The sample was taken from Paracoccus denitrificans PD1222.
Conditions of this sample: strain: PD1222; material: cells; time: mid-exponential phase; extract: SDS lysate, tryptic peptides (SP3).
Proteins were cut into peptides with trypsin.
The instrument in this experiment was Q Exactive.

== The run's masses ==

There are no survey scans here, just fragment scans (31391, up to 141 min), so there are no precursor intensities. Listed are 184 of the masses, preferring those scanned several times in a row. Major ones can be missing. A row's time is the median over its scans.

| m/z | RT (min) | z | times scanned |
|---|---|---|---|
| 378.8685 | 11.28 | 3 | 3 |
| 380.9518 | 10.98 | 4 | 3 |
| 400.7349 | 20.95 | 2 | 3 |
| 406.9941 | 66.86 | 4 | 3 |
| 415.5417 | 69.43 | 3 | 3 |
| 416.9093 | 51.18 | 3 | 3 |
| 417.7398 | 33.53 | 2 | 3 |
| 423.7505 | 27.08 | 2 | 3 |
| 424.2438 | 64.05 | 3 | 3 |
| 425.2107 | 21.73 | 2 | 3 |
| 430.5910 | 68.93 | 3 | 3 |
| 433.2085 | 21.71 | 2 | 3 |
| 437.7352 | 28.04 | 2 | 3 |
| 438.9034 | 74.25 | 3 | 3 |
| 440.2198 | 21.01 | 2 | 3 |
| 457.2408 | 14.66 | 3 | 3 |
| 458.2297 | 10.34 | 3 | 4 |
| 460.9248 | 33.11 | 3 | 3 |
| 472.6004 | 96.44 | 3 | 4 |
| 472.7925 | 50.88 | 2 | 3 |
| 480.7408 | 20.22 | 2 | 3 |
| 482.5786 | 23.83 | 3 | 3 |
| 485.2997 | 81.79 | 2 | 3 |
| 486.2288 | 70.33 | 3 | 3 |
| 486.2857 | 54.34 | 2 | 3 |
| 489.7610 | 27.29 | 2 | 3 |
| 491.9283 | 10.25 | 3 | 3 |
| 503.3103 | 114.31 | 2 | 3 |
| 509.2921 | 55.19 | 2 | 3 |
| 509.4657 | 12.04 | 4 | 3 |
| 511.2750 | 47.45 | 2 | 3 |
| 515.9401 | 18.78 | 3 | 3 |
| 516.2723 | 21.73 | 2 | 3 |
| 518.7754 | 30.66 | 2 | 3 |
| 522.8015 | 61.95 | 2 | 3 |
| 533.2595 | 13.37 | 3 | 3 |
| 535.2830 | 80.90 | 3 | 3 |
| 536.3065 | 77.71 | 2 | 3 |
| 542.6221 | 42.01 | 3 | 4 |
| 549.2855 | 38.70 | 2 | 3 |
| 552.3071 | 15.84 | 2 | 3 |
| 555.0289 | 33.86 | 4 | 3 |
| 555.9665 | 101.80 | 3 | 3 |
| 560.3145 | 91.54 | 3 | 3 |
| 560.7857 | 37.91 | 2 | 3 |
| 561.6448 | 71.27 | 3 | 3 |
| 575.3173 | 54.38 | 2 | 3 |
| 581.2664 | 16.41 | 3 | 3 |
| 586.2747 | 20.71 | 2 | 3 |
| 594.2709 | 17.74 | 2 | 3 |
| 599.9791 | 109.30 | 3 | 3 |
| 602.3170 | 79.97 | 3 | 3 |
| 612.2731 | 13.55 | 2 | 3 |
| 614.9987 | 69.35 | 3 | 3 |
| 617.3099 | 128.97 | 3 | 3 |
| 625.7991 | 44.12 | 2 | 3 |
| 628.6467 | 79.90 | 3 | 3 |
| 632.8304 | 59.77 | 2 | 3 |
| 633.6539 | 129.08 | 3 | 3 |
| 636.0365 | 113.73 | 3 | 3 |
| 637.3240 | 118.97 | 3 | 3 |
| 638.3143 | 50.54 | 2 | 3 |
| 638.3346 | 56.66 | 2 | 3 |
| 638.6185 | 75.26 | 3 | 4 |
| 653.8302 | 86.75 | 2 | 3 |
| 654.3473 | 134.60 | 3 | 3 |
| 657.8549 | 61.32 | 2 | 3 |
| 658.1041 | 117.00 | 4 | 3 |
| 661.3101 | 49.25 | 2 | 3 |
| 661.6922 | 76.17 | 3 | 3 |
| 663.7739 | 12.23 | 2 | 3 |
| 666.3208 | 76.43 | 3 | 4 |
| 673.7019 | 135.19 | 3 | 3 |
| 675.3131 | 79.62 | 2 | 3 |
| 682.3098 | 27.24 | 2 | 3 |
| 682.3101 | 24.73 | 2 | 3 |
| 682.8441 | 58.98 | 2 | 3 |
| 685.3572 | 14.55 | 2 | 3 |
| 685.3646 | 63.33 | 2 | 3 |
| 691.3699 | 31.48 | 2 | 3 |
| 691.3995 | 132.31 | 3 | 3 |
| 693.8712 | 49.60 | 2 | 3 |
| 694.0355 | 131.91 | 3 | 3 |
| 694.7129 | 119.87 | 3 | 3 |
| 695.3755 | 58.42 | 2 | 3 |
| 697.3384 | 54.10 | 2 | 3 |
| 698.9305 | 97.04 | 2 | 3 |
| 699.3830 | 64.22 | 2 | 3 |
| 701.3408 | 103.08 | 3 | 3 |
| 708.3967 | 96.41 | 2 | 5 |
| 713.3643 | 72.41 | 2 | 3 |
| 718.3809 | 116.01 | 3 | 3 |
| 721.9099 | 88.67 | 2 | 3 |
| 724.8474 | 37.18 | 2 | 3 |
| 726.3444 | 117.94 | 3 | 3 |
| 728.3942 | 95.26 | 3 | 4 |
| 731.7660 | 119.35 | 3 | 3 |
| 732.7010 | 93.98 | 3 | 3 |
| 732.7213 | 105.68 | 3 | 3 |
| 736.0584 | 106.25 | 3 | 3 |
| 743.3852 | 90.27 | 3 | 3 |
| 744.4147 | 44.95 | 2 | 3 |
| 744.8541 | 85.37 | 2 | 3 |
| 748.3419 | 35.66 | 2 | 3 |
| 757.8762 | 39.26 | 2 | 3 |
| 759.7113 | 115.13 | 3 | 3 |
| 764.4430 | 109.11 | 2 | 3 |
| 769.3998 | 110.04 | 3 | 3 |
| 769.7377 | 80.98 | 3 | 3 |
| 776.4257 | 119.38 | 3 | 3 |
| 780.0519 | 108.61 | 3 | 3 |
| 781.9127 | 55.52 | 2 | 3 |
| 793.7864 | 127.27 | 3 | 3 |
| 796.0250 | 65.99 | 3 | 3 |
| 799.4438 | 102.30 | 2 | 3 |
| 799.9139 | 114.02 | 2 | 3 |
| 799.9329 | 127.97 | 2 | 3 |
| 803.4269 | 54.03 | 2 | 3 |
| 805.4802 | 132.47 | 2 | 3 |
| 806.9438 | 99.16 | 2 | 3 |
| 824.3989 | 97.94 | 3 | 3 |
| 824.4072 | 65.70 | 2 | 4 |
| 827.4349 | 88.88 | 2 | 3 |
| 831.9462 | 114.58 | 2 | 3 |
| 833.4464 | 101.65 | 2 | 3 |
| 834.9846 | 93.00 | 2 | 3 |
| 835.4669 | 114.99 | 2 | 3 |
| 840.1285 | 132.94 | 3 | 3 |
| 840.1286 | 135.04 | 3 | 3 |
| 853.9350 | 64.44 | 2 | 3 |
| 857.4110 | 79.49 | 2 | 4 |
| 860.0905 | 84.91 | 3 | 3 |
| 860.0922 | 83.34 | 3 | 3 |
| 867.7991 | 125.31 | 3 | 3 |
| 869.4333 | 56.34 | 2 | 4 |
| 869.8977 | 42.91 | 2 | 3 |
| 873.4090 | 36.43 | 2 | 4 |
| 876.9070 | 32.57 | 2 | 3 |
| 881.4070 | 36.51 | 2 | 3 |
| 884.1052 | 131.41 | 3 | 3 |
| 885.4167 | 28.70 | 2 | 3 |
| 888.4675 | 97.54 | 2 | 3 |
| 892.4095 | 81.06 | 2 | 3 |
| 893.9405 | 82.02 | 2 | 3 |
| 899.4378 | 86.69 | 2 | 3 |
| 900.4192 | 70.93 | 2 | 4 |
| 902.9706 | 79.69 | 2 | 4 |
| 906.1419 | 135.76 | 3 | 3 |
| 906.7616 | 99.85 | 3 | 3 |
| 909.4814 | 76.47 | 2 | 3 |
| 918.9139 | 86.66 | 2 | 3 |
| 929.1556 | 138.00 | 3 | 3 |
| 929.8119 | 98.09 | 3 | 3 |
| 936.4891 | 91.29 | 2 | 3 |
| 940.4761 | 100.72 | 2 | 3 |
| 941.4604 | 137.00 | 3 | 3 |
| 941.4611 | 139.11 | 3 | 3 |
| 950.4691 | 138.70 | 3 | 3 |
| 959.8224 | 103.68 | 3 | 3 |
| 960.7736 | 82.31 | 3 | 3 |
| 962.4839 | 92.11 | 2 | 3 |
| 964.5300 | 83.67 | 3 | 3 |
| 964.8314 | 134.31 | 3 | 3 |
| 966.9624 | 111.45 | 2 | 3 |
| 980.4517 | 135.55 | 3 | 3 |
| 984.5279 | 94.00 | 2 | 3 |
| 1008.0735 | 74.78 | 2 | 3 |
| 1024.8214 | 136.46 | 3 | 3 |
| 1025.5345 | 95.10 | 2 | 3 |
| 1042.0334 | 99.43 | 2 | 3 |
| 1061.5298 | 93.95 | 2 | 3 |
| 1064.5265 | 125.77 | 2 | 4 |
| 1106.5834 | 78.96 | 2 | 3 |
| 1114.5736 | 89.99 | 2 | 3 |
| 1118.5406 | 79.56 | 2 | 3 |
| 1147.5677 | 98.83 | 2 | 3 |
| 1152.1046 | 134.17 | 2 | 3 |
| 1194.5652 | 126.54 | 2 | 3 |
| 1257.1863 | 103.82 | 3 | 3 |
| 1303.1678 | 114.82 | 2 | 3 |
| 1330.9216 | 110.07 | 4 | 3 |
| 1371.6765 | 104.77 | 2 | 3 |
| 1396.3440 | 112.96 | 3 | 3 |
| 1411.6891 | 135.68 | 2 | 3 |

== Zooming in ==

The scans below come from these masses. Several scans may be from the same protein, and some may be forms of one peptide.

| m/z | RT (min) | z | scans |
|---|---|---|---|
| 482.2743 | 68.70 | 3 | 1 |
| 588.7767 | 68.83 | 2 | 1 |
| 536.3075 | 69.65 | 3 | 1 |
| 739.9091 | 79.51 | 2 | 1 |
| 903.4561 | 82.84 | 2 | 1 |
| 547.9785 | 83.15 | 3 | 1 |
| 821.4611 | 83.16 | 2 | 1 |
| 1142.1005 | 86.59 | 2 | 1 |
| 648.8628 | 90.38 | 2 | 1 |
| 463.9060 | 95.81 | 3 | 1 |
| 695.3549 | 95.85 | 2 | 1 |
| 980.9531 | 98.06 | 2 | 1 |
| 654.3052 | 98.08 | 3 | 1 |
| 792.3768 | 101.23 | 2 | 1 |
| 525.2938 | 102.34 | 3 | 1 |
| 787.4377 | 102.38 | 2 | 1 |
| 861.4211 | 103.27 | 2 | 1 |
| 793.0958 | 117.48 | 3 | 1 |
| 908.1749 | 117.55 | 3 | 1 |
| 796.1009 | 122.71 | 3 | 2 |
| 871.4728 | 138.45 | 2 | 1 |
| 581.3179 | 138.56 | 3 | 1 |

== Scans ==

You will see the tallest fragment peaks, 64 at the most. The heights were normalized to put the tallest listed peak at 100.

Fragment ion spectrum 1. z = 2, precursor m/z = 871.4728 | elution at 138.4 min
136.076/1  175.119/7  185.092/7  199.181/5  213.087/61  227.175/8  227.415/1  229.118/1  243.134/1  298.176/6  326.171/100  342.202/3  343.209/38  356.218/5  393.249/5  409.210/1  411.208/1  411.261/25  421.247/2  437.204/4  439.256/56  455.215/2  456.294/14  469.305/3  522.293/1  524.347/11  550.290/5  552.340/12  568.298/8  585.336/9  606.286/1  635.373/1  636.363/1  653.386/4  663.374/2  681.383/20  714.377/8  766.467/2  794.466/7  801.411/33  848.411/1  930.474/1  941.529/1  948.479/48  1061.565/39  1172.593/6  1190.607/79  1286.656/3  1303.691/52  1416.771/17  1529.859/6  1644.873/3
Peptide matches:
1. PDLLIELFSEEIPAR, confident
Source protein: Glycine--tRNA ligase beta subunit (glyS, A1AZF8)
Ions assigned: 175.119 y1+ | 343.209 y3+ | 456.294 y4+ | 585.336 y5+ | 714.377 y6+ | 801.411 y7+ | 948.479 y8+ | 1061.565 y9+ | 1190.607 y10+ | 1303.691 y11+ | 1416.771 y12+ | 1529.859 y13+ | 1644.873 y14+ | 213.087 b2+ | 326.171 b3+ | 439.256 b4+ | 552.340 b5+ | 681.383 b6+ | 794.466 b7+ | 941.529 b8+ | 1286.656 b11+ | 930.474 y8-H2O+ | 1172.593 y10-H2O+ | 421.247 b4-H2O+ | 663.374 b6-H2O+ | 185.092 a2+ | 298.176 a3+ | 411.261 a4+ | 524.347 a5+ | 653.386 a6+ | 766.467 a7+ | 199.181 int(LL-CO) | 227.175 int(LL) | 229.118 int(DL) | 243.134 int(IE) | 342.202 int(DLL) | 356.218 int(LIE) | 469.305 int(LLIE)

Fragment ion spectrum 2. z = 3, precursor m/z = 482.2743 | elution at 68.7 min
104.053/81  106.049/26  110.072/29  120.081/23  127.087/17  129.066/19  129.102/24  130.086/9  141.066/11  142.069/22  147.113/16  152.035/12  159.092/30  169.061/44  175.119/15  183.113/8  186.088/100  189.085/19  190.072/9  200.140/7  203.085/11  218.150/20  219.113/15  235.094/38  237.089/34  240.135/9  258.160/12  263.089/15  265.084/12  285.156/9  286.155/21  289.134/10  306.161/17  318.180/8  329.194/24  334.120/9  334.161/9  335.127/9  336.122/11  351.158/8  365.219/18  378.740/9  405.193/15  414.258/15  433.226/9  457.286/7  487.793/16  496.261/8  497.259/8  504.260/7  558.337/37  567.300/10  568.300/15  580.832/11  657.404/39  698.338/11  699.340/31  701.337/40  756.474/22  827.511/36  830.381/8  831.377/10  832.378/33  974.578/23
Peptide matches:
1. GQVWFAVVTKPGR, confident
Source protein: Glycine--tRNA ligase beta subunit (glyS, A1AZF8)
Ions assigned: 175.119 y1+ | 329.194 y3+ | 457.286 y4+ | 558.337 y5+ | 657.404 y6+ | 756.474 y7+ | 378.740 y7++ | 827.511 y8+ | 414.258 y8++ | 974.578 y9+ | 487.793 y9++ | 580.832 y10++ | 186.088 b2+ | 285.156 b3+ | 169.061 b2-NH3+ | 318.180 int(FAV) | 405.193 int(WFA) | 433.226 int(VWF) | 504.260 int(VWFA) | 120.081 Imm-F | 159.092 Imm-W

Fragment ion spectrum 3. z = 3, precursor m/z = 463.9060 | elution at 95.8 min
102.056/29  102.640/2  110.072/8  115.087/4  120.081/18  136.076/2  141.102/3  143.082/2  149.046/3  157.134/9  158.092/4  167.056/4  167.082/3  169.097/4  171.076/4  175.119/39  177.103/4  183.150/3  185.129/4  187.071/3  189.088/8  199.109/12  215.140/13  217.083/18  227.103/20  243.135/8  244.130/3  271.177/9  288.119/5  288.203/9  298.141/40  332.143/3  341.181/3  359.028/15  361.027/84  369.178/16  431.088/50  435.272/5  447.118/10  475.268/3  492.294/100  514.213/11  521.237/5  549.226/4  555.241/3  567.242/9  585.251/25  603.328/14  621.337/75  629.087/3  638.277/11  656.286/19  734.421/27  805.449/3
Peptide matches:
1. TDAPEAALEGFLR, confident
Source protein: Glycine--tRNA ligase beta subunit (glyS, A1AZF8)
Ions assigned: 175.119 y1+ | 288.203 y2+ | 435.272 y3+ | 492.294 y4+ | 621.337 y5+ | 734.421 y6+ | 805.449 y7+ | 217.083 b2+ | 288.119 b3+ | 514.213 b5+ | 585.251 b6+ | 656.286 b7+ | 158.092 y1-NH3+ | 271.177 y2-NH3+ | 475.268 y4-NH3+ | 603.328 y5-H2O+ | 567.242 b6-H2O+ | 638.277 b7-H2O+ | 189.088 a2+ | 115.087 int(AA-CO) | 141.102 int(AP-CO) | 143.082 int(AA) | 157.134 int(AL-CO) | 169.097 int(AP) | 185.129 int(AL) | 187.071 int(DA) | 199.109 int(PE-CO) | 215.140 int(LE-CO) | 227.103 int(PE) | 243.135 int(LE) | 298.141 int(APE) | 369.178 int(APEA) | 102.056 Imm-E | 120.081 Imm-F

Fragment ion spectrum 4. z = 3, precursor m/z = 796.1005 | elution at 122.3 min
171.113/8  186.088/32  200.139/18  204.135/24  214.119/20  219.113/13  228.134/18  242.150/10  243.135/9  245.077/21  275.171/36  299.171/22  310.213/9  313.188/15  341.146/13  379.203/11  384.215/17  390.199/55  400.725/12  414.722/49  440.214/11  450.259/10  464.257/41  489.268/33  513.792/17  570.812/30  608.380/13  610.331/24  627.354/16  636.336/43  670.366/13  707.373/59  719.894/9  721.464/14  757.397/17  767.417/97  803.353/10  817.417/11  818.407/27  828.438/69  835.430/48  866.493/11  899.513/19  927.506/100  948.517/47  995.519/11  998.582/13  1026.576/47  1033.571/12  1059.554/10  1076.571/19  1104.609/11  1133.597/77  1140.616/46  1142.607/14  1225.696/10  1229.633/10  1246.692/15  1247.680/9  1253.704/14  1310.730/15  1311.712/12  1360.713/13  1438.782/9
Peptide matches:
1. PNRLEFAVVNLGQLQAFVDAGK, fairly confident
Ions assigned: 204.135 y2+ | 275.171 y3+ | 390.199 y4+ | 489.268 y5+ | 636.336 y6+ | 707.373 y7+ | 835.430 y8+ | 948.517 y9+ | 1076.571 y10+ | 1133.597 y11+ | 1246.692 y12+ | 1360.713 y13+ | 610.331 b5+ | 757.397 b6+ | 379.203 b6++ | 828.438 b7+ | 414.722 b7++ | 927.506 b8+ | 464.257 b8++ | 1026.576 b9+ | 513.792 b9++ | 1140.616 b10+ | 570.812 b10++ | 1253.704 b11+ | 627.354 b11++ | 1310.730 b12+ | 1438.782 b13+ | 719.894 b13++ | 817.417 y8-H2O+ | 818.407 y8-NH3+ | 1059.554 y10-NH3+ | 899.513 a8+ | 998.582 a9+ | 171.113 int(AV) | 186.088 int(GQ) | 200.139 int(NL-CO) | 214.119 int(VN) | 219.113 int(FA) | 228.134 int(NL) | 242.150 int(QL) | 243.135 int(LE) | 299.171 int(LGQ) | 313.188 int(VVN)

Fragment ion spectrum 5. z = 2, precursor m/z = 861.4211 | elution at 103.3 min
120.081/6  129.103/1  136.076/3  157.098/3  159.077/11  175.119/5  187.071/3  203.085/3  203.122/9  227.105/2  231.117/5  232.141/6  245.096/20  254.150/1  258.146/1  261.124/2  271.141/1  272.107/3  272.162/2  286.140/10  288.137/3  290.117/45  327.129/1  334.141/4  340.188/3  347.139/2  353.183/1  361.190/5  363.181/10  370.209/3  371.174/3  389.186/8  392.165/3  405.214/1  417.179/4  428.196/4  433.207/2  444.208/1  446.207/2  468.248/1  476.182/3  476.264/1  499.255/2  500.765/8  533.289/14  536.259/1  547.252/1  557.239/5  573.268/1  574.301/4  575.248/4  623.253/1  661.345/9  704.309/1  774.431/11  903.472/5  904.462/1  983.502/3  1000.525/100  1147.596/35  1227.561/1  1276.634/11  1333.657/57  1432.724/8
Peptide matches:
1. SAMVGEFPELQGIMGR, confident
Source protein: Glycine--tRNA ligase beta subunit (glyS, A1AZF8)
Ions assigned: 175.119 y1+ | 232.141 y2+ | 363.181 y3+ | 476.264 y4+ | 533.289 y5+ | 661.345 y6+ | 774.431 y7+ | 903.472 y8+ | 1000.525 y9+ | 500.765 y9++ | 1147.596 y10+ | 574.301 y10++ | 1276.634 y11+ | 1333.657 y12+ | 1432.724 y13+ | 159.077 b2+ | 290.117 b3+ | 389.186 b4+ | 446.207 b5+ | 575.248 b6+ | 983.502 y9-NH3+ | 272.107 b3-H2O+ | 371.174 b4-H2O+ | 428.196 b5-H2O+ | 557.239 b6-H2O+ | 704.309 b7-H2O+ | 361.190 a4+ | 547.252 a6+ | 129.103 int(VG-CO) | 157.098 int(VG) | 187.071 int(GE) | 203.085 int(AM) | 203.122 int(MV-CO) | 227.105 int(PE) | 231.117 int(MV) | 286.140 int(VGE) | 288.137 int(MVG) | 334.141 int(GEF) | 340.188 int(PEL) | 417.179 int(MVGE) | 433.207 int(VGEF) | 468.248 int(PELQ) | 120.081 Imm-F

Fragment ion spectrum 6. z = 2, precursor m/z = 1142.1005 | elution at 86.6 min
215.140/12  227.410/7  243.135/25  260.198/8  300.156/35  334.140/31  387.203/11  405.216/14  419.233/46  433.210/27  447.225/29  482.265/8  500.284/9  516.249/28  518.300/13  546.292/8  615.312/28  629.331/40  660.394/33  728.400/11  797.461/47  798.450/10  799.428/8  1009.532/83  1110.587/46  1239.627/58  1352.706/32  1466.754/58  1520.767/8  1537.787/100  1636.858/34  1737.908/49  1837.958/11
Peptide matches:
1. IEGFVTVANIETPDHGETILK, confident
Source protein: Glycine--tRNA ligase beta subunit (glyS, A1AZF8)
Ions assigned: 260.198 y2+ | 660.394 y6+ | 797.461 y7+ | 1009.532 y9+ | 1110.587 y10+ | 1239.627 y11+ | 1352.706 y12+ | 1466.754 y13+ | 1537.787 y14+ | 1636.858 y15+ | 1737.908 y16+ | 243.135 b2+ | 300.156 b3+ | 447.225 b4+ | 546.292 b5+ | 1520.767 y14-NH3+ | 629.331 b6-H2O+ | 728.400 b7-H2O+ | 215.140 a2+ | 419.233 a4+ | 518.300 a5+ | 334.140 int(EGF) | 405.216 int(GFVT) | 433.210 int(EGFV)

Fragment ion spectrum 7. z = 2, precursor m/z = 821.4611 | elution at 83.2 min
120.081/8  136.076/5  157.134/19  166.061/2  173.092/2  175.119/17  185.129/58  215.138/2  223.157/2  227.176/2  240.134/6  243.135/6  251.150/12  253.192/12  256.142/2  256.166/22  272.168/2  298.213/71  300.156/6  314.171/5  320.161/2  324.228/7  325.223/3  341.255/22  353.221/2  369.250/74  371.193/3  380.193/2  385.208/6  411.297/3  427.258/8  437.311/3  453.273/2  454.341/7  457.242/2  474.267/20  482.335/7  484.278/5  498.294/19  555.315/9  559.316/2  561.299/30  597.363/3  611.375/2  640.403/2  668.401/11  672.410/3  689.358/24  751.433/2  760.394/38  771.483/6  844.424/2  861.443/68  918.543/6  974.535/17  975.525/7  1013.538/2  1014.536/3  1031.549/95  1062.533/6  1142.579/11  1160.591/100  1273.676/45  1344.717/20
Peptide matches:
1. LALAIEGLTAQSPTTR, confident
Source protein: Glycine--tRNA ligase beta subunit (glyS, A1AZF8)
Ions assigned: 175.119 y1+ | 474.267 y4+ | 561.299 y5+ | 689.358 y6+ | 760.394 y7+ | 861.443 y8+ | 974.535 y9+ | 1031.549 y10+ | 1160.591 y11+ | 1273.676 y12+ | 1344.717 y13+ | 185.129 b2+ | 298.213 b3+ | 369.250 b4+ | 482.335 b5+ | 611.375 b6+ | 668.401 b7+ | 457.242 y4-NH3+ | 844.424 y8-NH3+ | 1013.538 y10-H2O+ | 1142.579 y11-H2O+ | 157.134 a2+ | 341.255 a4+ | 454.341 a5+ | 640.403 a7+ | 173.092 int(TA) | 215.138 int(LT) | 243.135 int(IE) | 256.166 int(ALA) | 300.156 int(IEG) | 314.171 int(AIE) | 371.193 int(AIEG) | 427.258 int(LAIE) | 1014.536 y10-H2O+ iso1

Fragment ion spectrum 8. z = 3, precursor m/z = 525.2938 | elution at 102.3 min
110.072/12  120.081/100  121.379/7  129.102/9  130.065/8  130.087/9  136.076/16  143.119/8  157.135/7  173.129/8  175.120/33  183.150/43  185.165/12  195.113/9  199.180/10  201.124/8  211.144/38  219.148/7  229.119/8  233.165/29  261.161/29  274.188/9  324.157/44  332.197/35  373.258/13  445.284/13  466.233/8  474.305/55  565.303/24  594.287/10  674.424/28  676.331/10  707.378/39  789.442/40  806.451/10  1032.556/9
Peptide matches:
1. FLALPPEVLQTSMK, confident
Source protein: Glycine--tRNA ligase beta subunit (glyS, A1AZF8)
Ions assigned: 466.233 y4+ | 594.287 y5+ | 707.378 y6+ | 806.451 y7+ | 1032.556 y9+ | 565.303 y10++ | 261.161 b2+ | 332.197 b3+ | 445.284 b4+ | 129.102 y1-H2O+ | 130.087 y1-NH3+ | 233.165 a2+ | 183.150 int(LP-CO) | 195.113 int(PP) | 201.124 int(EV-CO) | 211.144 int(LP) | 229.119 int(EV) | 324.157 int(PPE) | 120.081 Imm-F

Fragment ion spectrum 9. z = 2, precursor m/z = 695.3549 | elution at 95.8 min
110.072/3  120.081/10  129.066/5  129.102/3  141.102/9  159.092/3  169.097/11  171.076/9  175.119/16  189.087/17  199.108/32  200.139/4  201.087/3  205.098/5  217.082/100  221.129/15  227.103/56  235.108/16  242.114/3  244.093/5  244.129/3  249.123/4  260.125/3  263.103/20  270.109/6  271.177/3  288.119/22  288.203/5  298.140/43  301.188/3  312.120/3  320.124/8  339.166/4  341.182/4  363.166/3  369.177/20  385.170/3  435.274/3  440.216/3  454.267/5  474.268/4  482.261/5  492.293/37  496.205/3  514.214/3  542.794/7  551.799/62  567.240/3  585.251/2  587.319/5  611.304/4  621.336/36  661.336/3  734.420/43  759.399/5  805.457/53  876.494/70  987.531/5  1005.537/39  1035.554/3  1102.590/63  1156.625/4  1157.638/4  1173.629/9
The same neutral mass as scan 3, at another charge and at about the same time. Recurring here: that scan's b6+, y1+, y2+, y3+, y4+, y5+, y6+ and y7+.
Peptide matches:
1. TDAPEAALEGFLR, confident
Source protein: Glycine--tRNA ligase beta subunit (glyS, A1AZF8)
Ions assigned: 175.119 y1+ | 288.203 y2+ | 435.274 y3+ | 492.293 y4+ | 621.336 y5+ | 734.420 y6+ | 805.457 y7+ | 876.494 y8+ | 1005.537 y9+ | 1102.590 y10+ | 551.799 y10++ | 1173.629 y11+ | 587.319 y11++ | 217.082 b2+ | 288.119 b3+ | 385.170 b4+ | 514.214 b5+ | 585.251 b6+ | 271.177 y2-NH3+ | 987.531 y9-H2O+ | 542.794 y10-H2O++ | 270.109 b3-H2O+ | 496.205 b5-H2O+ | 567.240 b6-H2O+ | 189.087 a2+ | 260.125 a3+ | 141.102 int(AP-CO) | 169.097 int(AP) | 199.108 int(PE-CO) | 201.087 int(EA) | 205.098 int(GF) | 227.103 int(PE) | 298.140 int(APE) | 369.177 int(APEA) | 482.261 int(PEAAL) | 611.304 int(PEAALE) | 120.081 Imm-F
Further peaks fit a co-eluting peptide: TFNIAGAHIGNLIVADEGLR (3+), giving 249.123 b2+ | 363.166 b3+ | 474.268 y4+ | 759.399 y7+ | 1156.625 y11+

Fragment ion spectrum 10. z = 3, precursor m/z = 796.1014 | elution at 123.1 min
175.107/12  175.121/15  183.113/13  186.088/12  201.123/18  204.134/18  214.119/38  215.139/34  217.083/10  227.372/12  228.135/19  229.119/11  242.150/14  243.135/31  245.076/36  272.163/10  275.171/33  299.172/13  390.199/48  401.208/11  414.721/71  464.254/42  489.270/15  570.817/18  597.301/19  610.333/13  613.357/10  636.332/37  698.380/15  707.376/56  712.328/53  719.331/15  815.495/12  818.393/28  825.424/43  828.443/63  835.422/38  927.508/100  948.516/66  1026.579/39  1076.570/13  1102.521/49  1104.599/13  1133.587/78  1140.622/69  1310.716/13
The same precursor as scan 4. Shared peaks include scan 4's y4+, y5+, y6+, y7+, y8+, y9+, y10+ and y11+.
Peptide matches:
1. PNRLEFAVVNLGQLQAFVDAGK, fairly confident
Ions assigned: 204.134 y2+ | 275.171 y3+ | 390.199 y4+ | 489.270 y5+ | 636.332 y6+ | 707.376 y7+ | 835.422 y8+ | 948.516 y9+ | 1076.570 y10+ | 1133.587 y11+ | 610.333 b5+ | 828.443 b7+ | 414.721 b7++ | 927.508 b8+ | 464.254 b8++ | 1026.579 b9+ | 1140.622 b10+ | 570.817 b10++ | 1310.716 b12+ | 818.393 y8-NH3+ | 186.088 int(GQ) | 214.119 int(VN) | 215.139 int(LE-CO) | 228.135 int(NL) | 242.150 int(QL) | 243.135 int(LE) | 299.172 int(LGQ)

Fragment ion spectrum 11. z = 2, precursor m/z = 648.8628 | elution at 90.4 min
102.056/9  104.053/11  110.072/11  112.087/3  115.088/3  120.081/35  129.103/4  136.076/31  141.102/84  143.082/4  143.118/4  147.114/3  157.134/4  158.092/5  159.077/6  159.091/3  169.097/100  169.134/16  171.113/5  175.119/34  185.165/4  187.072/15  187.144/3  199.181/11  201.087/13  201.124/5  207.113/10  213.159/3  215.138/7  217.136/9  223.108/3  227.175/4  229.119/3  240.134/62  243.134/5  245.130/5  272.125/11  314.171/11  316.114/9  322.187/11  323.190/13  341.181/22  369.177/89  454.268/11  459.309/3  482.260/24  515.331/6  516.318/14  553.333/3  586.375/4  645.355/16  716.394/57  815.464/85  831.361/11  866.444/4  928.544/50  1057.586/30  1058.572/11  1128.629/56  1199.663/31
Peptide matches:
1. PAAEIVAEVLER, confident
Source protein: Glycine--tRNA ligase beta subunit (glyS, A1AZF8)
Ions assigned: 175.119 y1+ | 516.318 y4+ | 645.355 y5+ | 716.394 y6+ | 815.464 y7+ | 928.544 y8+ | 1057.586 y9+ | 1128.629 y10+ | 1199.663 y11+ | 169.097 b2+ | 240.134 b3+ | 369.177 b4+ | 482.260 b5+ | 158.092 y1-NH3+ | 141.102 a2+ | 341.181 a4+ | 454.268 a5+ | 115.088 int(AA-CO) | 143.082 int(AA) | 143.118 int(VA-CO) | 171.113 int(VA) | 185.165 int(IV-CO) | 201.087 int(AE) | 201.124 int(EV-CO) | 213.159 int(IV) | 215.138 int(EI-CO) | 229.119 int(EV) | 243.134 int(EI) | 272.125 int(AAE) | 314.171 int(AEI) | 102.056 Imm-E | 112.087 Imm-R-NH3

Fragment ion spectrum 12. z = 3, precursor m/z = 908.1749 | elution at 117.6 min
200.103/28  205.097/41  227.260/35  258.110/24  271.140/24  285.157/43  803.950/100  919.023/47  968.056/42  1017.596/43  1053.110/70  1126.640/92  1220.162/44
Relative to scan 2, the neutral mass is about 1277.70 Da heavier. The peaks in common include scan 2's b3+. Shifted by that mass, divided by the ion's charge: that scan's y7++ to 1017.596 (y19++ here), y8++ to 1053.110 (y20++ here), y9++ to 1126.640 (y21++ here).
Peptide matches:
1. GQVWFAVVTKPGRPAAEIVAEVLER, fairly confident
Source protein: Glycine--tRNA ligase beta subunit (glyS, A1AZF8)
Ions assigned: 803.950 y15++ | 968.056 y18++ | 1017.596 y19++ | 1053.110 y20++ | 1126.640 y21++ | 285.157 b3+

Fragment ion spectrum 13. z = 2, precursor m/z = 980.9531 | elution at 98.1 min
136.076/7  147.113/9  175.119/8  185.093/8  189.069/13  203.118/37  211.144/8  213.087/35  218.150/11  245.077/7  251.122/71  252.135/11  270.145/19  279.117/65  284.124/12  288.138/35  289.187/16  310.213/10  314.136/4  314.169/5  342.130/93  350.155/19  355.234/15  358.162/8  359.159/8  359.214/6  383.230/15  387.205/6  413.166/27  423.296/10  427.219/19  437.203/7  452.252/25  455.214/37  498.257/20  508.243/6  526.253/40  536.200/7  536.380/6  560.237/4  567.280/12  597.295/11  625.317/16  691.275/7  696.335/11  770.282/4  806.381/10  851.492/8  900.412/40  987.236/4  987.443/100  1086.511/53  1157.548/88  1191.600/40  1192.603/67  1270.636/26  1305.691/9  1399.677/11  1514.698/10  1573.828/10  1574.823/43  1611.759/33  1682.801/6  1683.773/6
Peptide matches:
1. FMAPDEIAVSGFEDYAAK, confident
Source protein: Glycine--tRNA ligase beta subunit (glyS, A1AZF8)
Ions assigned: 147.113 y1+ | 218.150 y2+ | 289.187 y3+ | 452.252 y4+ | 567.280 y5+ | 900.412 y8+ | 987.443 y9+ | 1086.511 y10+ | 1157.548 y11+ | 1270.636 y12+ | 1399.677 y13+ | 1514.698 y14+ | 1611.759 y15+ | 806.381 y15++ | 1682.801 y16+ | 279.117 b2+ | 350.155 b3+ | 691.275 b6+ | 251.122 a2+ | 185.093 int(PD-CO) | 213.087 int(PD) | 245.077 int(DE) | 284.124 int(APD) | 314.169 int(EIA) | 342.130 int(PDE) | 358.162 int(DEI) | 413.166 int(APDE) | 455.214 int(PDEI) | 526.253 int(PDEIA) | 625.317 int(PDEIAV) | 136.076 Imm-Y

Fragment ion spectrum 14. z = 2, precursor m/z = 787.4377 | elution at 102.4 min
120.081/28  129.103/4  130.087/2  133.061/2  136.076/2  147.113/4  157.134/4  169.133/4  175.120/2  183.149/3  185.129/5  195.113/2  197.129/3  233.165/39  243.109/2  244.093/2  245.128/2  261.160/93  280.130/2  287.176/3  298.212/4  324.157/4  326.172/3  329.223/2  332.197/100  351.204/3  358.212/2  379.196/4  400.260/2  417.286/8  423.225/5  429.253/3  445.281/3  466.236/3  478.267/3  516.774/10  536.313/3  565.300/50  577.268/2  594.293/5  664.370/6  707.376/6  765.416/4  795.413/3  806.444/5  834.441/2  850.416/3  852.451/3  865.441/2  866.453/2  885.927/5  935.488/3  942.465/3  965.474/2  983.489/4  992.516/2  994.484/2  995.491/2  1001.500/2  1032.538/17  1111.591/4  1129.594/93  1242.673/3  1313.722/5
Same neutral mass as scan 8, at another charge and at about the same time. The peaks in common include scan 8's b3+, b4+, y4+, y5+, y6+, y7+, y9+ and y10++.
Peptide matches:
1. FLALPPEVLQTSMK, confident
Source protein: Glycine--tRNA ligase beta subunit (glyS, A1AZF8)
Ions assigned: 147.113 y1+ | 466.236 y4+ | 594.293 y5+ | 707.376 y6+ | 806.444 y7+ | 935.488 y8+ | 1032.538 y9+ | 516.774 y9++ | 1129.594 y10+ | 565.300 y10++ | 1242.673 y11+ | 1313.722 y12+ | 261.160 b2+ | 332.197 b3+ | 445.281 b4+ | 129.103 y1-H2O+ | 130.087 y1-NH3+ | 577.268 y5-NH3+ | 1111.591 y10-H2O+ | 233.165 a2+ | 417.286 a4+ | 157.134 int(LA-CO) | 185.129 int(LA) | 195.113 int(PP) | 298.212 int(LAL) | 324.157 int(PPE) | 326.172 int(PEV) | 423.225 int(PPEV) | 664.370 int(PPEVLQ) | 120.081 Imm-F

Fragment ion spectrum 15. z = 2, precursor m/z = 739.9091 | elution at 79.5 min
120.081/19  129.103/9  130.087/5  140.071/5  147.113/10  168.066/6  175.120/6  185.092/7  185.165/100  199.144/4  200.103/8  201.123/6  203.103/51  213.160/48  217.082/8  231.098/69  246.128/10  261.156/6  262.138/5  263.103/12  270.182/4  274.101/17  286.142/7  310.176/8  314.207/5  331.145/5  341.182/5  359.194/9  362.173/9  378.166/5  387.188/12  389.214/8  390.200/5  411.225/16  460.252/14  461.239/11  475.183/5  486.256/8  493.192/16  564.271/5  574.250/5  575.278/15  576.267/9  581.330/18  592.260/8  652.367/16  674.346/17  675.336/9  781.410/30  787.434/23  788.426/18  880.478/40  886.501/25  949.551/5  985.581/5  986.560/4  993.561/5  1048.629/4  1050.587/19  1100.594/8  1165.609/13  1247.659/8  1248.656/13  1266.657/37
Peptide matches:
1. LVTDGLVEAGLTYK, confident
Source protein: Glycine--tRNA ligase beta subunit (glyS, A1AZF8)
Ions assigned: 147.113 y1+ | 310.176 y2+ | 411.225 y3+ | 581.330 y5+ | 652.367 y6+ | 781.410 y7+ | 880.478 y8+ | 993.561 y9+ | 1050.587 y10+ | 1165.609 y11+ | 1266.657 y12+ | 213.160 b2+ | 314.207 b3+ | 486.256 b5+ | 129.103 y1-H2O+ | 130.087 y1-NH3+ | 1248.656 y12-H2O+ | 185.165 a2+ | 201.123 int(VT) | 217.082 int(TD) | 270.182 int(GLV) | 274.101 int(TDG) | 286.142 int(DGL) | 387.188 int(TDGL)
Further peaks fit a co-eluting peptide: TEFDVVLVDAGANK (2+), giving 231.098 b2+ | 261.156 y2+ | 378.166 b3+ | 389.214 y4+ | 460.252 y5+ | 493.192 b4+ | 575.278 y6+ | 592.260 b5+ | 674.346 y7+ | 787.434 y8+ | 886.501 y9+ | 1100.594 y11+ | 1247.659 y12+

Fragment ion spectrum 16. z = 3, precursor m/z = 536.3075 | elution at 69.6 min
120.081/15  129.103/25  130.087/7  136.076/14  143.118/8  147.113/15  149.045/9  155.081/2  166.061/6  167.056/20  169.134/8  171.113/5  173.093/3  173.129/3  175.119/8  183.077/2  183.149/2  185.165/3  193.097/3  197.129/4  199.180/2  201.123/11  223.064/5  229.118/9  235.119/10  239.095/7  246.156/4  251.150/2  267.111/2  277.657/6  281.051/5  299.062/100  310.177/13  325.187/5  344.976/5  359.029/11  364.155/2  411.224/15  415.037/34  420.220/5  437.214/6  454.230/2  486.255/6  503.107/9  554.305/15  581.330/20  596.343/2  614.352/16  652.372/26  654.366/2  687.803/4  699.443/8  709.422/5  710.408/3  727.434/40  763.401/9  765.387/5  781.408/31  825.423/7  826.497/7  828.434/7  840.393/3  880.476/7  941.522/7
Relative to scan 15, this peptide measures about 128.10 Da heavier. Shared peaks include scan 15's y1+, y2+, y3+, y5+, y6+, y7+ and y8+. Shifted by that mass: that scan's b5+ to 614.352 (b6+ here).
Peptide matches:
1. KLVTDGLVEAGLTYK, confident
Source protein: Glycine--tRNA ligase beta subunit (glyS, A1AZF8)
Ions assigned: 147.113 y1+ | 310.177 y2+ | 411.224 y3+ | 581.330 y5+ | 652.372 y6+ | 781.408 y7+ | 880.476 y8+ | 614.352 b6+ | 727.434 b7+ | 826.497 b8+ | 129.103 y1-H2O+ | 130.087 y1-NH3+ | 763.401 y7-H2O+ | 596.343 b6-H2O+ | 709.422 b7-H2O+ | 710.408 b7-NH3+ | 699.443 a7+ | 136.076 Imm-Y

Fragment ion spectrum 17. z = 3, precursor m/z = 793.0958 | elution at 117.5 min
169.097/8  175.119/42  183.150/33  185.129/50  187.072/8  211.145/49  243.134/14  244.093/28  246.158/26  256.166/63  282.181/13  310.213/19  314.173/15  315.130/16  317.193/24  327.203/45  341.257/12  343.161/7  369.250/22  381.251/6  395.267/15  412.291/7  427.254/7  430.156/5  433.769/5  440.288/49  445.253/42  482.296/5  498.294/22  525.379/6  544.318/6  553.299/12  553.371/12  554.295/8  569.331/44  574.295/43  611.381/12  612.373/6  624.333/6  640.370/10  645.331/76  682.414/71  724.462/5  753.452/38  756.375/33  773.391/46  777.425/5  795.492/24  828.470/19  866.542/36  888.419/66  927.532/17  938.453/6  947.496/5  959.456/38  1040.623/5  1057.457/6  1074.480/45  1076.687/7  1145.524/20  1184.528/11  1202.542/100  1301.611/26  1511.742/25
Peptide matches:
1. IAALALEIAPLVGADADQAEQAAR, confident
Source protein: Glycine--tRNA ligase beta subunit (glyS, A1AZF8)
Ions assigned: 175.119 y1+ | 246.158 y2+ | 317.193 y3+ | 445.253 y4+ | 574.295 y5+ | 645.331 y6+ | 773.391 y7+ | 888.419 y8+ | 959.456 y9+ | 1074.480 y10+ | 1145.524 y11+ | 1202.542 y12+ | 1301.611 y13+ | 1511.742 y15+ | 756.375 y15++ | 185.129 b2+ | 256.166 b3+ | 369.250 b4+ | 440.288 b5+ | 553.371 b6+ | 682.414 b7+ | 795.492 b8+ | 866.542 b9+ | 1057.457 y10-NH3+ | 1184.528 y12-H2O+ | 341.257 a4+ | 412.291 a5+ | 525.379 a6+ | 169.097 int(AP) | 183.150 int(PL-CO) | 187.072 int(AD) | 211.145 int(PL) | 243.134 int(LE) | 244.093 int(DQ) | 282.181 int(IAP) | 310.213 int(PLV) | 314.173 int(ALE) | 315.130 int(ADQ) | 327.203 int(AALA) | 343.161 int(VGAD) | 381.251 int(APLV) | 395.267 int(IAPL) | 427.254 int(LALE) | 430.156 int(DADQ) | 553.299 int(PLVGAD)

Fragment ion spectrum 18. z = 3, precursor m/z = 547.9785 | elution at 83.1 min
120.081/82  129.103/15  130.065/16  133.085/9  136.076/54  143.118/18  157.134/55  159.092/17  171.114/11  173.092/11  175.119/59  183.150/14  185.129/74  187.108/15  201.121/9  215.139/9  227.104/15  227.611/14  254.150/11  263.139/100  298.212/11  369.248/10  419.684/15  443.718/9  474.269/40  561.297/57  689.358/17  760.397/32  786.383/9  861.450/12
Same neutral mass as scan 7, in a different charge state and at about the same time. Shared peaks include scan 7's b3+, b4+, y1+, y4+, y5+, y6+, y7+ and y8+.
Peptide matches:
1. LALAIEGLTAQSPTTR, confident
Source protein: Glycine--tRNA ligase beta subunit (glyS, A1AZF8)
Ions assigned: 175.119 y1+ | 474.269 y4+ | 561.297 y5+ | 689.358 y6+ | 760.397 y7+ | 861.450 y8+ | 185.129 b2+ | 298.212 b3+ | 369.248 b4+ | 157.134 a2+ | 143.118 int(GL-CO) | 171.114 int(GL) | 173.092 int(TA) | 215.139 int(LT)

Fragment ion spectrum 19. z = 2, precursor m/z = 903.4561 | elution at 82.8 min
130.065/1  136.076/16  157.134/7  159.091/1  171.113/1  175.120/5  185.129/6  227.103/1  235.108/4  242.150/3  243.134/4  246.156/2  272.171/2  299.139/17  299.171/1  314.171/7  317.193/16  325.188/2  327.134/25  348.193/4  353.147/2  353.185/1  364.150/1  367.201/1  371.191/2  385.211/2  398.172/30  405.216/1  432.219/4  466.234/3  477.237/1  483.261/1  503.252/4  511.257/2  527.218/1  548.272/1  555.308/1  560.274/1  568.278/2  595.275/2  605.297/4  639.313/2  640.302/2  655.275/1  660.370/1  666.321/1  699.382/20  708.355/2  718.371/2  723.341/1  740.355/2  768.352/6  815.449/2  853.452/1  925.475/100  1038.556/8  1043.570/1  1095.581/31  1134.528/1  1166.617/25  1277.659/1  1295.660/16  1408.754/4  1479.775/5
Peptide matches:
1. YYALEAGLPEPVADAAR, confident
Source protein: Glycine--tRNA ligase beta subunit (glyS, A1AZF8)
Ions assigned: 175.120 y1+ | 246.156 y2+ | 317.193 y3+ | 432.219 y4+ | 503.252 y5+ | 699.382 y7+ | 925.475 y9+ | 1038.556 y10+ | 1095.581 y11+ | 1166.617 y12+ | 1295.660 y13+ | 1408.754 y14+ | 1479.775 y15+ | 327.134 b2+ | 398.172 b3+ | 511.257 b4+ | 640.302 b5+ | 768.352 b7+ | 1277.659 y13-H2O+ | 299.139 a2+ | 483.261 a4+ | 157.134 int(AL-CO) | 171.113 int(GL) | 185.129 int(AL) | 227.103 int(PE) | 235.108 int(YA) | 242.150 int(AGL) | 243.134 int(LE) | 314.171 int(ALE) | 348.193 int(YAL) | 371.191 int(LEAG) | 385.211 int(ALEA) | 477.237 int(YALE) | 136.076 Imm-Y

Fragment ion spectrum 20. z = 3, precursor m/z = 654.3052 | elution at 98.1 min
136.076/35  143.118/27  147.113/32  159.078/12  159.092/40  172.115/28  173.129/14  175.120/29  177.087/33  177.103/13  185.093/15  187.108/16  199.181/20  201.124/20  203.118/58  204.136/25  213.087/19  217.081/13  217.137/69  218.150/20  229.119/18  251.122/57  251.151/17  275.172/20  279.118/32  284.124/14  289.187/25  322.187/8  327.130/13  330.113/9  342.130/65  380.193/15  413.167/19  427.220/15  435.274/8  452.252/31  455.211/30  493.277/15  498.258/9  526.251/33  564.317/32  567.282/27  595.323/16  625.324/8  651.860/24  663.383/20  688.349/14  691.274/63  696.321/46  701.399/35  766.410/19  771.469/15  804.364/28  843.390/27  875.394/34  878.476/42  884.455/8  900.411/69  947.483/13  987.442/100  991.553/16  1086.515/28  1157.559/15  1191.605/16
Same neutral mass as scan 13, at another charge and at about the same time. The peaks in common include that scan's y2+, y3+, y4+, y5+, y8+, y9+, y10+ and y11+.
Peptide matches:
1. FMAPDEIAVSGFEDYAAK, confident
Source protein: Glycine--tRNA ligase beta subunit (glyS, A1AZF8)
Ions assigned: 147.113 y1+ | 218.150 y2+ | 289.187 y3+ | 452.252 y4+ | 567.282 y5+ | 696.321 y6+ | 843.390 y7+ | 900.411 y8+ | 987.442 y9+ | 1086.515 y10+ | 1157.559 y11+ | 279.118 b2+ | 691.274 b6+ | 804.364 b7+ | 875.394 b8+ | 201.124 y2-NH3+ | 251.122 a2+ | 185.093 int(PD-CO) | 187.108 int(VS) | 213.087 int(PD) | 284.124 int(APD) | 342.130 int(PDE) | 413.167 int(APDE) | 455.211 int(PDEI) | 526.251 int(PDEIA) | 625.324 int(PDEIAV) | 136.076 Imm-Y

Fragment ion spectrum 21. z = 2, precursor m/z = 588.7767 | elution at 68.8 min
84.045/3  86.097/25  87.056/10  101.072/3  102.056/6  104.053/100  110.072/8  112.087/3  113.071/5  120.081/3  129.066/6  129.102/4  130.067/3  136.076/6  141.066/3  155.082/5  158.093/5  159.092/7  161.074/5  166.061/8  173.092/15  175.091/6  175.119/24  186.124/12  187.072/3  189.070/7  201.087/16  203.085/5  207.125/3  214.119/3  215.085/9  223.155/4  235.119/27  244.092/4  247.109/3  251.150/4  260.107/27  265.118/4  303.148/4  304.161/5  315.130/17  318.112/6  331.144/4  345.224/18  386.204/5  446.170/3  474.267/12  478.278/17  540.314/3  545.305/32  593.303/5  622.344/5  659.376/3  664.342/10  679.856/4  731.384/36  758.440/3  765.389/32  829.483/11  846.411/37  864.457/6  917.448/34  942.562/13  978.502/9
Peptide matches:
1. AGMADWAEGLR, confident
Source protein: Glycine--tRNA ligase beta subunit (glyS, A1AZF8)
Ions assigned: 175.119 y1+ | 345.224 y3+ | 474.267 y4+ | 545.305 y5+ | 731.384 y6+ | 846.411 y7+ | 917.448 y8+ | 129.066 b2+ | 260.107 b3+ | 331.144 b4+ | 446.170 b5+ | 158.093 y1-NH3+ | 101.072 a2+ | 303.148 a4+ | 161.074 int(GM-CO) | 173.092 int(AE-CO) | 175.091 int(MA-CO) | 187.072 int(AD) | 189.070 int(GM) | 201.087 int(AE) | 203.085 int(MA) | 318.112 int(MAD) | 84.045 Imm-E-H2O | 86.097 Imm-L/I | 102.056 Imm-E | 104.053 Imm-M | 112.087 Imm-R-NH3 | 159.092 Imm-W

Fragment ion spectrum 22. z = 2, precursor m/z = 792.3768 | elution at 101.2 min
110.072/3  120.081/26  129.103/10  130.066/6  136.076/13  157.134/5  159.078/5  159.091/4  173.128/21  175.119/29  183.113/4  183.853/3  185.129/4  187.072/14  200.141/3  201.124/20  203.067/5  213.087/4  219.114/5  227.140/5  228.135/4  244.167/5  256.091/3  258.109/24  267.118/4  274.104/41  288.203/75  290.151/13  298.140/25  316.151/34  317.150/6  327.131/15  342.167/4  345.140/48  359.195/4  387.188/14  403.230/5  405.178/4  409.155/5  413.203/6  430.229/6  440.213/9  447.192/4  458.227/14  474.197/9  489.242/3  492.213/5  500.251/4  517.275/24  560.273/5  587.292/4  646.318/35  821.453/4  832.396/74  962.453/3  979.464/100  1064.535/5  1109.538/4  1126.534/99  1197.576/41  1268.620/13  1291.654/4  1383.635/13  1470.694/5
Peptide matches:
1. LSDAAFFWENDLR, confident
Source protein: Glycine--tRNA ligase beta subunit (glyS, A1AZF8)
Ions assigned: 175.119 y1+ | 288.203 y2+ | 403.230 y3+ | 517.275 y4+ | 646.318 y5+ | 832.396 y6+ | 979.464 y7+ | 1126.534 y8+ | 1197.576 y9+ | 1268.620 y10+ | 1383.635 y11+ | 201.124 b2+ | 316.151 b3+ | 387.188 b4+ | 458.227 b5+ | 500.251 y4-NH3+ | 183.113 b2-H2O+ | 298.140 b3-H2O+ | 440.213 b5-H2O+ | 173.128 a2+ | 359.195 a4+ | 430.229 a5+ | 159.078 int(DA-CO) | 187.072 int(DA) | 203.067 int(SD) | 219.114 int(AF) | 256.091 int(SDA-H2O) | 258.109 int(DAA) | 274.104 int(SDA) | 290.151 int(AAF) | 345.140 int(SDAA) | 405.178 int(DAAF) | 120.081 Imm-F | 159.091 Imm-W

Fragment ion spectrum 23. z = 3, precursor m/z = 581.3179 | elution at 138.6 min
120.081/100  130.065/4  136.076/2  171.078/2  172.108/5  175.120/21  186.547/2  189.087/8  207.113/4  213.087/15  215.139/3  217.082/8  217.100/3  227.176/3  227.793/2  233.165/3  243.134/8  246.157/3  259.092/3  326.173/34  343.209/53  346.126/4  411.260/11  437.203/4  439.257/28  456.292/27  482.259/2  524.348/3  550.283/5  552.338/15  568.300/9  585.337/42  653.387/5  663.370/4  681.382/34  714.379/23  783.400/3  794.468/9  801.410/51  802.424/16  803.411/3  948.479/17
Same neutral mass as scan 1, in a different charge state and at about the same time. Recurring here: that scan's b7+, y1+, y3+, y4+, y5+, y6+, y7+ and y8+.
Peptide matches:
1. PDLLIELFSEEIPAR, confident
Source protein: Glycine--tRNA ligase beta subunit (glyS, A1AZF8)
Ions assigned: 175.120 y1+ | 246.157 y2+ | 343.209 y3+ | 172.108 y3++ | 456.292 y4+ | 585.337 y5+ | 714.379 y6+ | 801.410 y7+ | 948.479 y8+ | 213.087 b2+ | 326.173 b3+ | 439.257 b4+ | 552.338 b5+ | 681.382 b6+ | 794.468 b7+ | 783.400 y7-H2O+ | 663.370 b6-H2O+ | 411.260 a4+ | 524.348 a5+ | 653.387 a6+ | 189.087 int(SE-CO) | 215.139 int(IE-CO) | 217.082 int(SE) | 227.176 int(LL) | 243.134 int(IE) | 259.092 int(EE) | 346.126 int(SEE) | 120.081 Imm-F

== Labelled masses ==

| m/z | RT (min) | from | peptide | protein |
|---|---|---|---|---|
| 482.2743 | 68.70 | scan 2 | GQVWFAVVTKPGR | glyS |
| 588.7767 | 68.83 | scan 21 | AGMADWAEGLR | glyS |
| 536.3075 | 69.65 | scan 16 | KLVTDGLVEAGLTYK | glyS |
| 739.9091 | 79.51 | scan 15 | LVTDGLVEAGLTYK | glyS |
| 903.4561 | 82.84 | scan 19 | YYALEAGLPEPVADAAR | glyS |
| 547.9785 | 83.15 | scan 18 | LALAIEGLTAQSPTTR | glyS |
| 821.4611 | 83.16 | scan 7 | LALAIEGLTAQSPTTR | glyS |
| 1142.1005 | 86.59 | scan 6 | IEGFVTVANIETPDHGETILK | glyS |
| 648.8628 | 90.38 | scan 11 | PAAEIVAEVLER | glyS |
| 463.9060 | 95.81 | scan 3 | TDAPEAALEGFLR | glyS |
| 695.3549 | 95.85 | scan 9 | TDAPEAALEGFLR | glyS |
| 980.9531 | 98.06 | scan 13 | FMAPDEIAVSGFEDYAAK | glyS |
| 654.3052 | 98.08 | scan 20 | FMAPDEIAVSGFEDYAAK | glyS |
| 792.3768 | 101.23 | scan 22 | LSDAAFFWENDLR | glyS |
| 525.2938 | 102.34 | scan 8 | FLALPPEVLQTSMK | glyS |
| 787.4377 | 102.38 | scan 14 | FLALPPEVLQTSMK | glyS |
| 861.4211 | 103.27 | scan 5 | SAMVGEFPELQGIMGR | glyS |
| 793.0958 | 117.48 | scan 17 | IAALALEIAPLVGADADQAEQAAR | glyS |
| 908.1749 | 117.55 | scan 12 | GQVWFAVVTKPGRPAAEIVAEVLER | glyS |
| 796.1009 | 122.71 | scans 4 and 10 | PNRLEFAVVNLGQLQAFVDAGK | - |
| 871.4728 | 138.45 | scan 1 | PDLLIELFSEEIPAR | glyS |
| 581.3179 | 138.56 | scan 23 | PDLLIELFSEEIPAR | glyS |

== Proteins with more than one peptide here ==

- Scans 1, 2, 3, 5, 6, 7, 8, 9, 11, 12, 13, 14, 15, 16, 17, 18, 19, 20, 21, 22 and 23: 16 peptides of Glycine--tRNA ligase beta subunit (glyS, A1AZF8). These scans cover residues 2-16, 27-41, 52-67, 75-87, 104-128, 186-203, 263-276, 292-312, 322-334, 338-348, 366-389 and 397-429 of its 685 residues.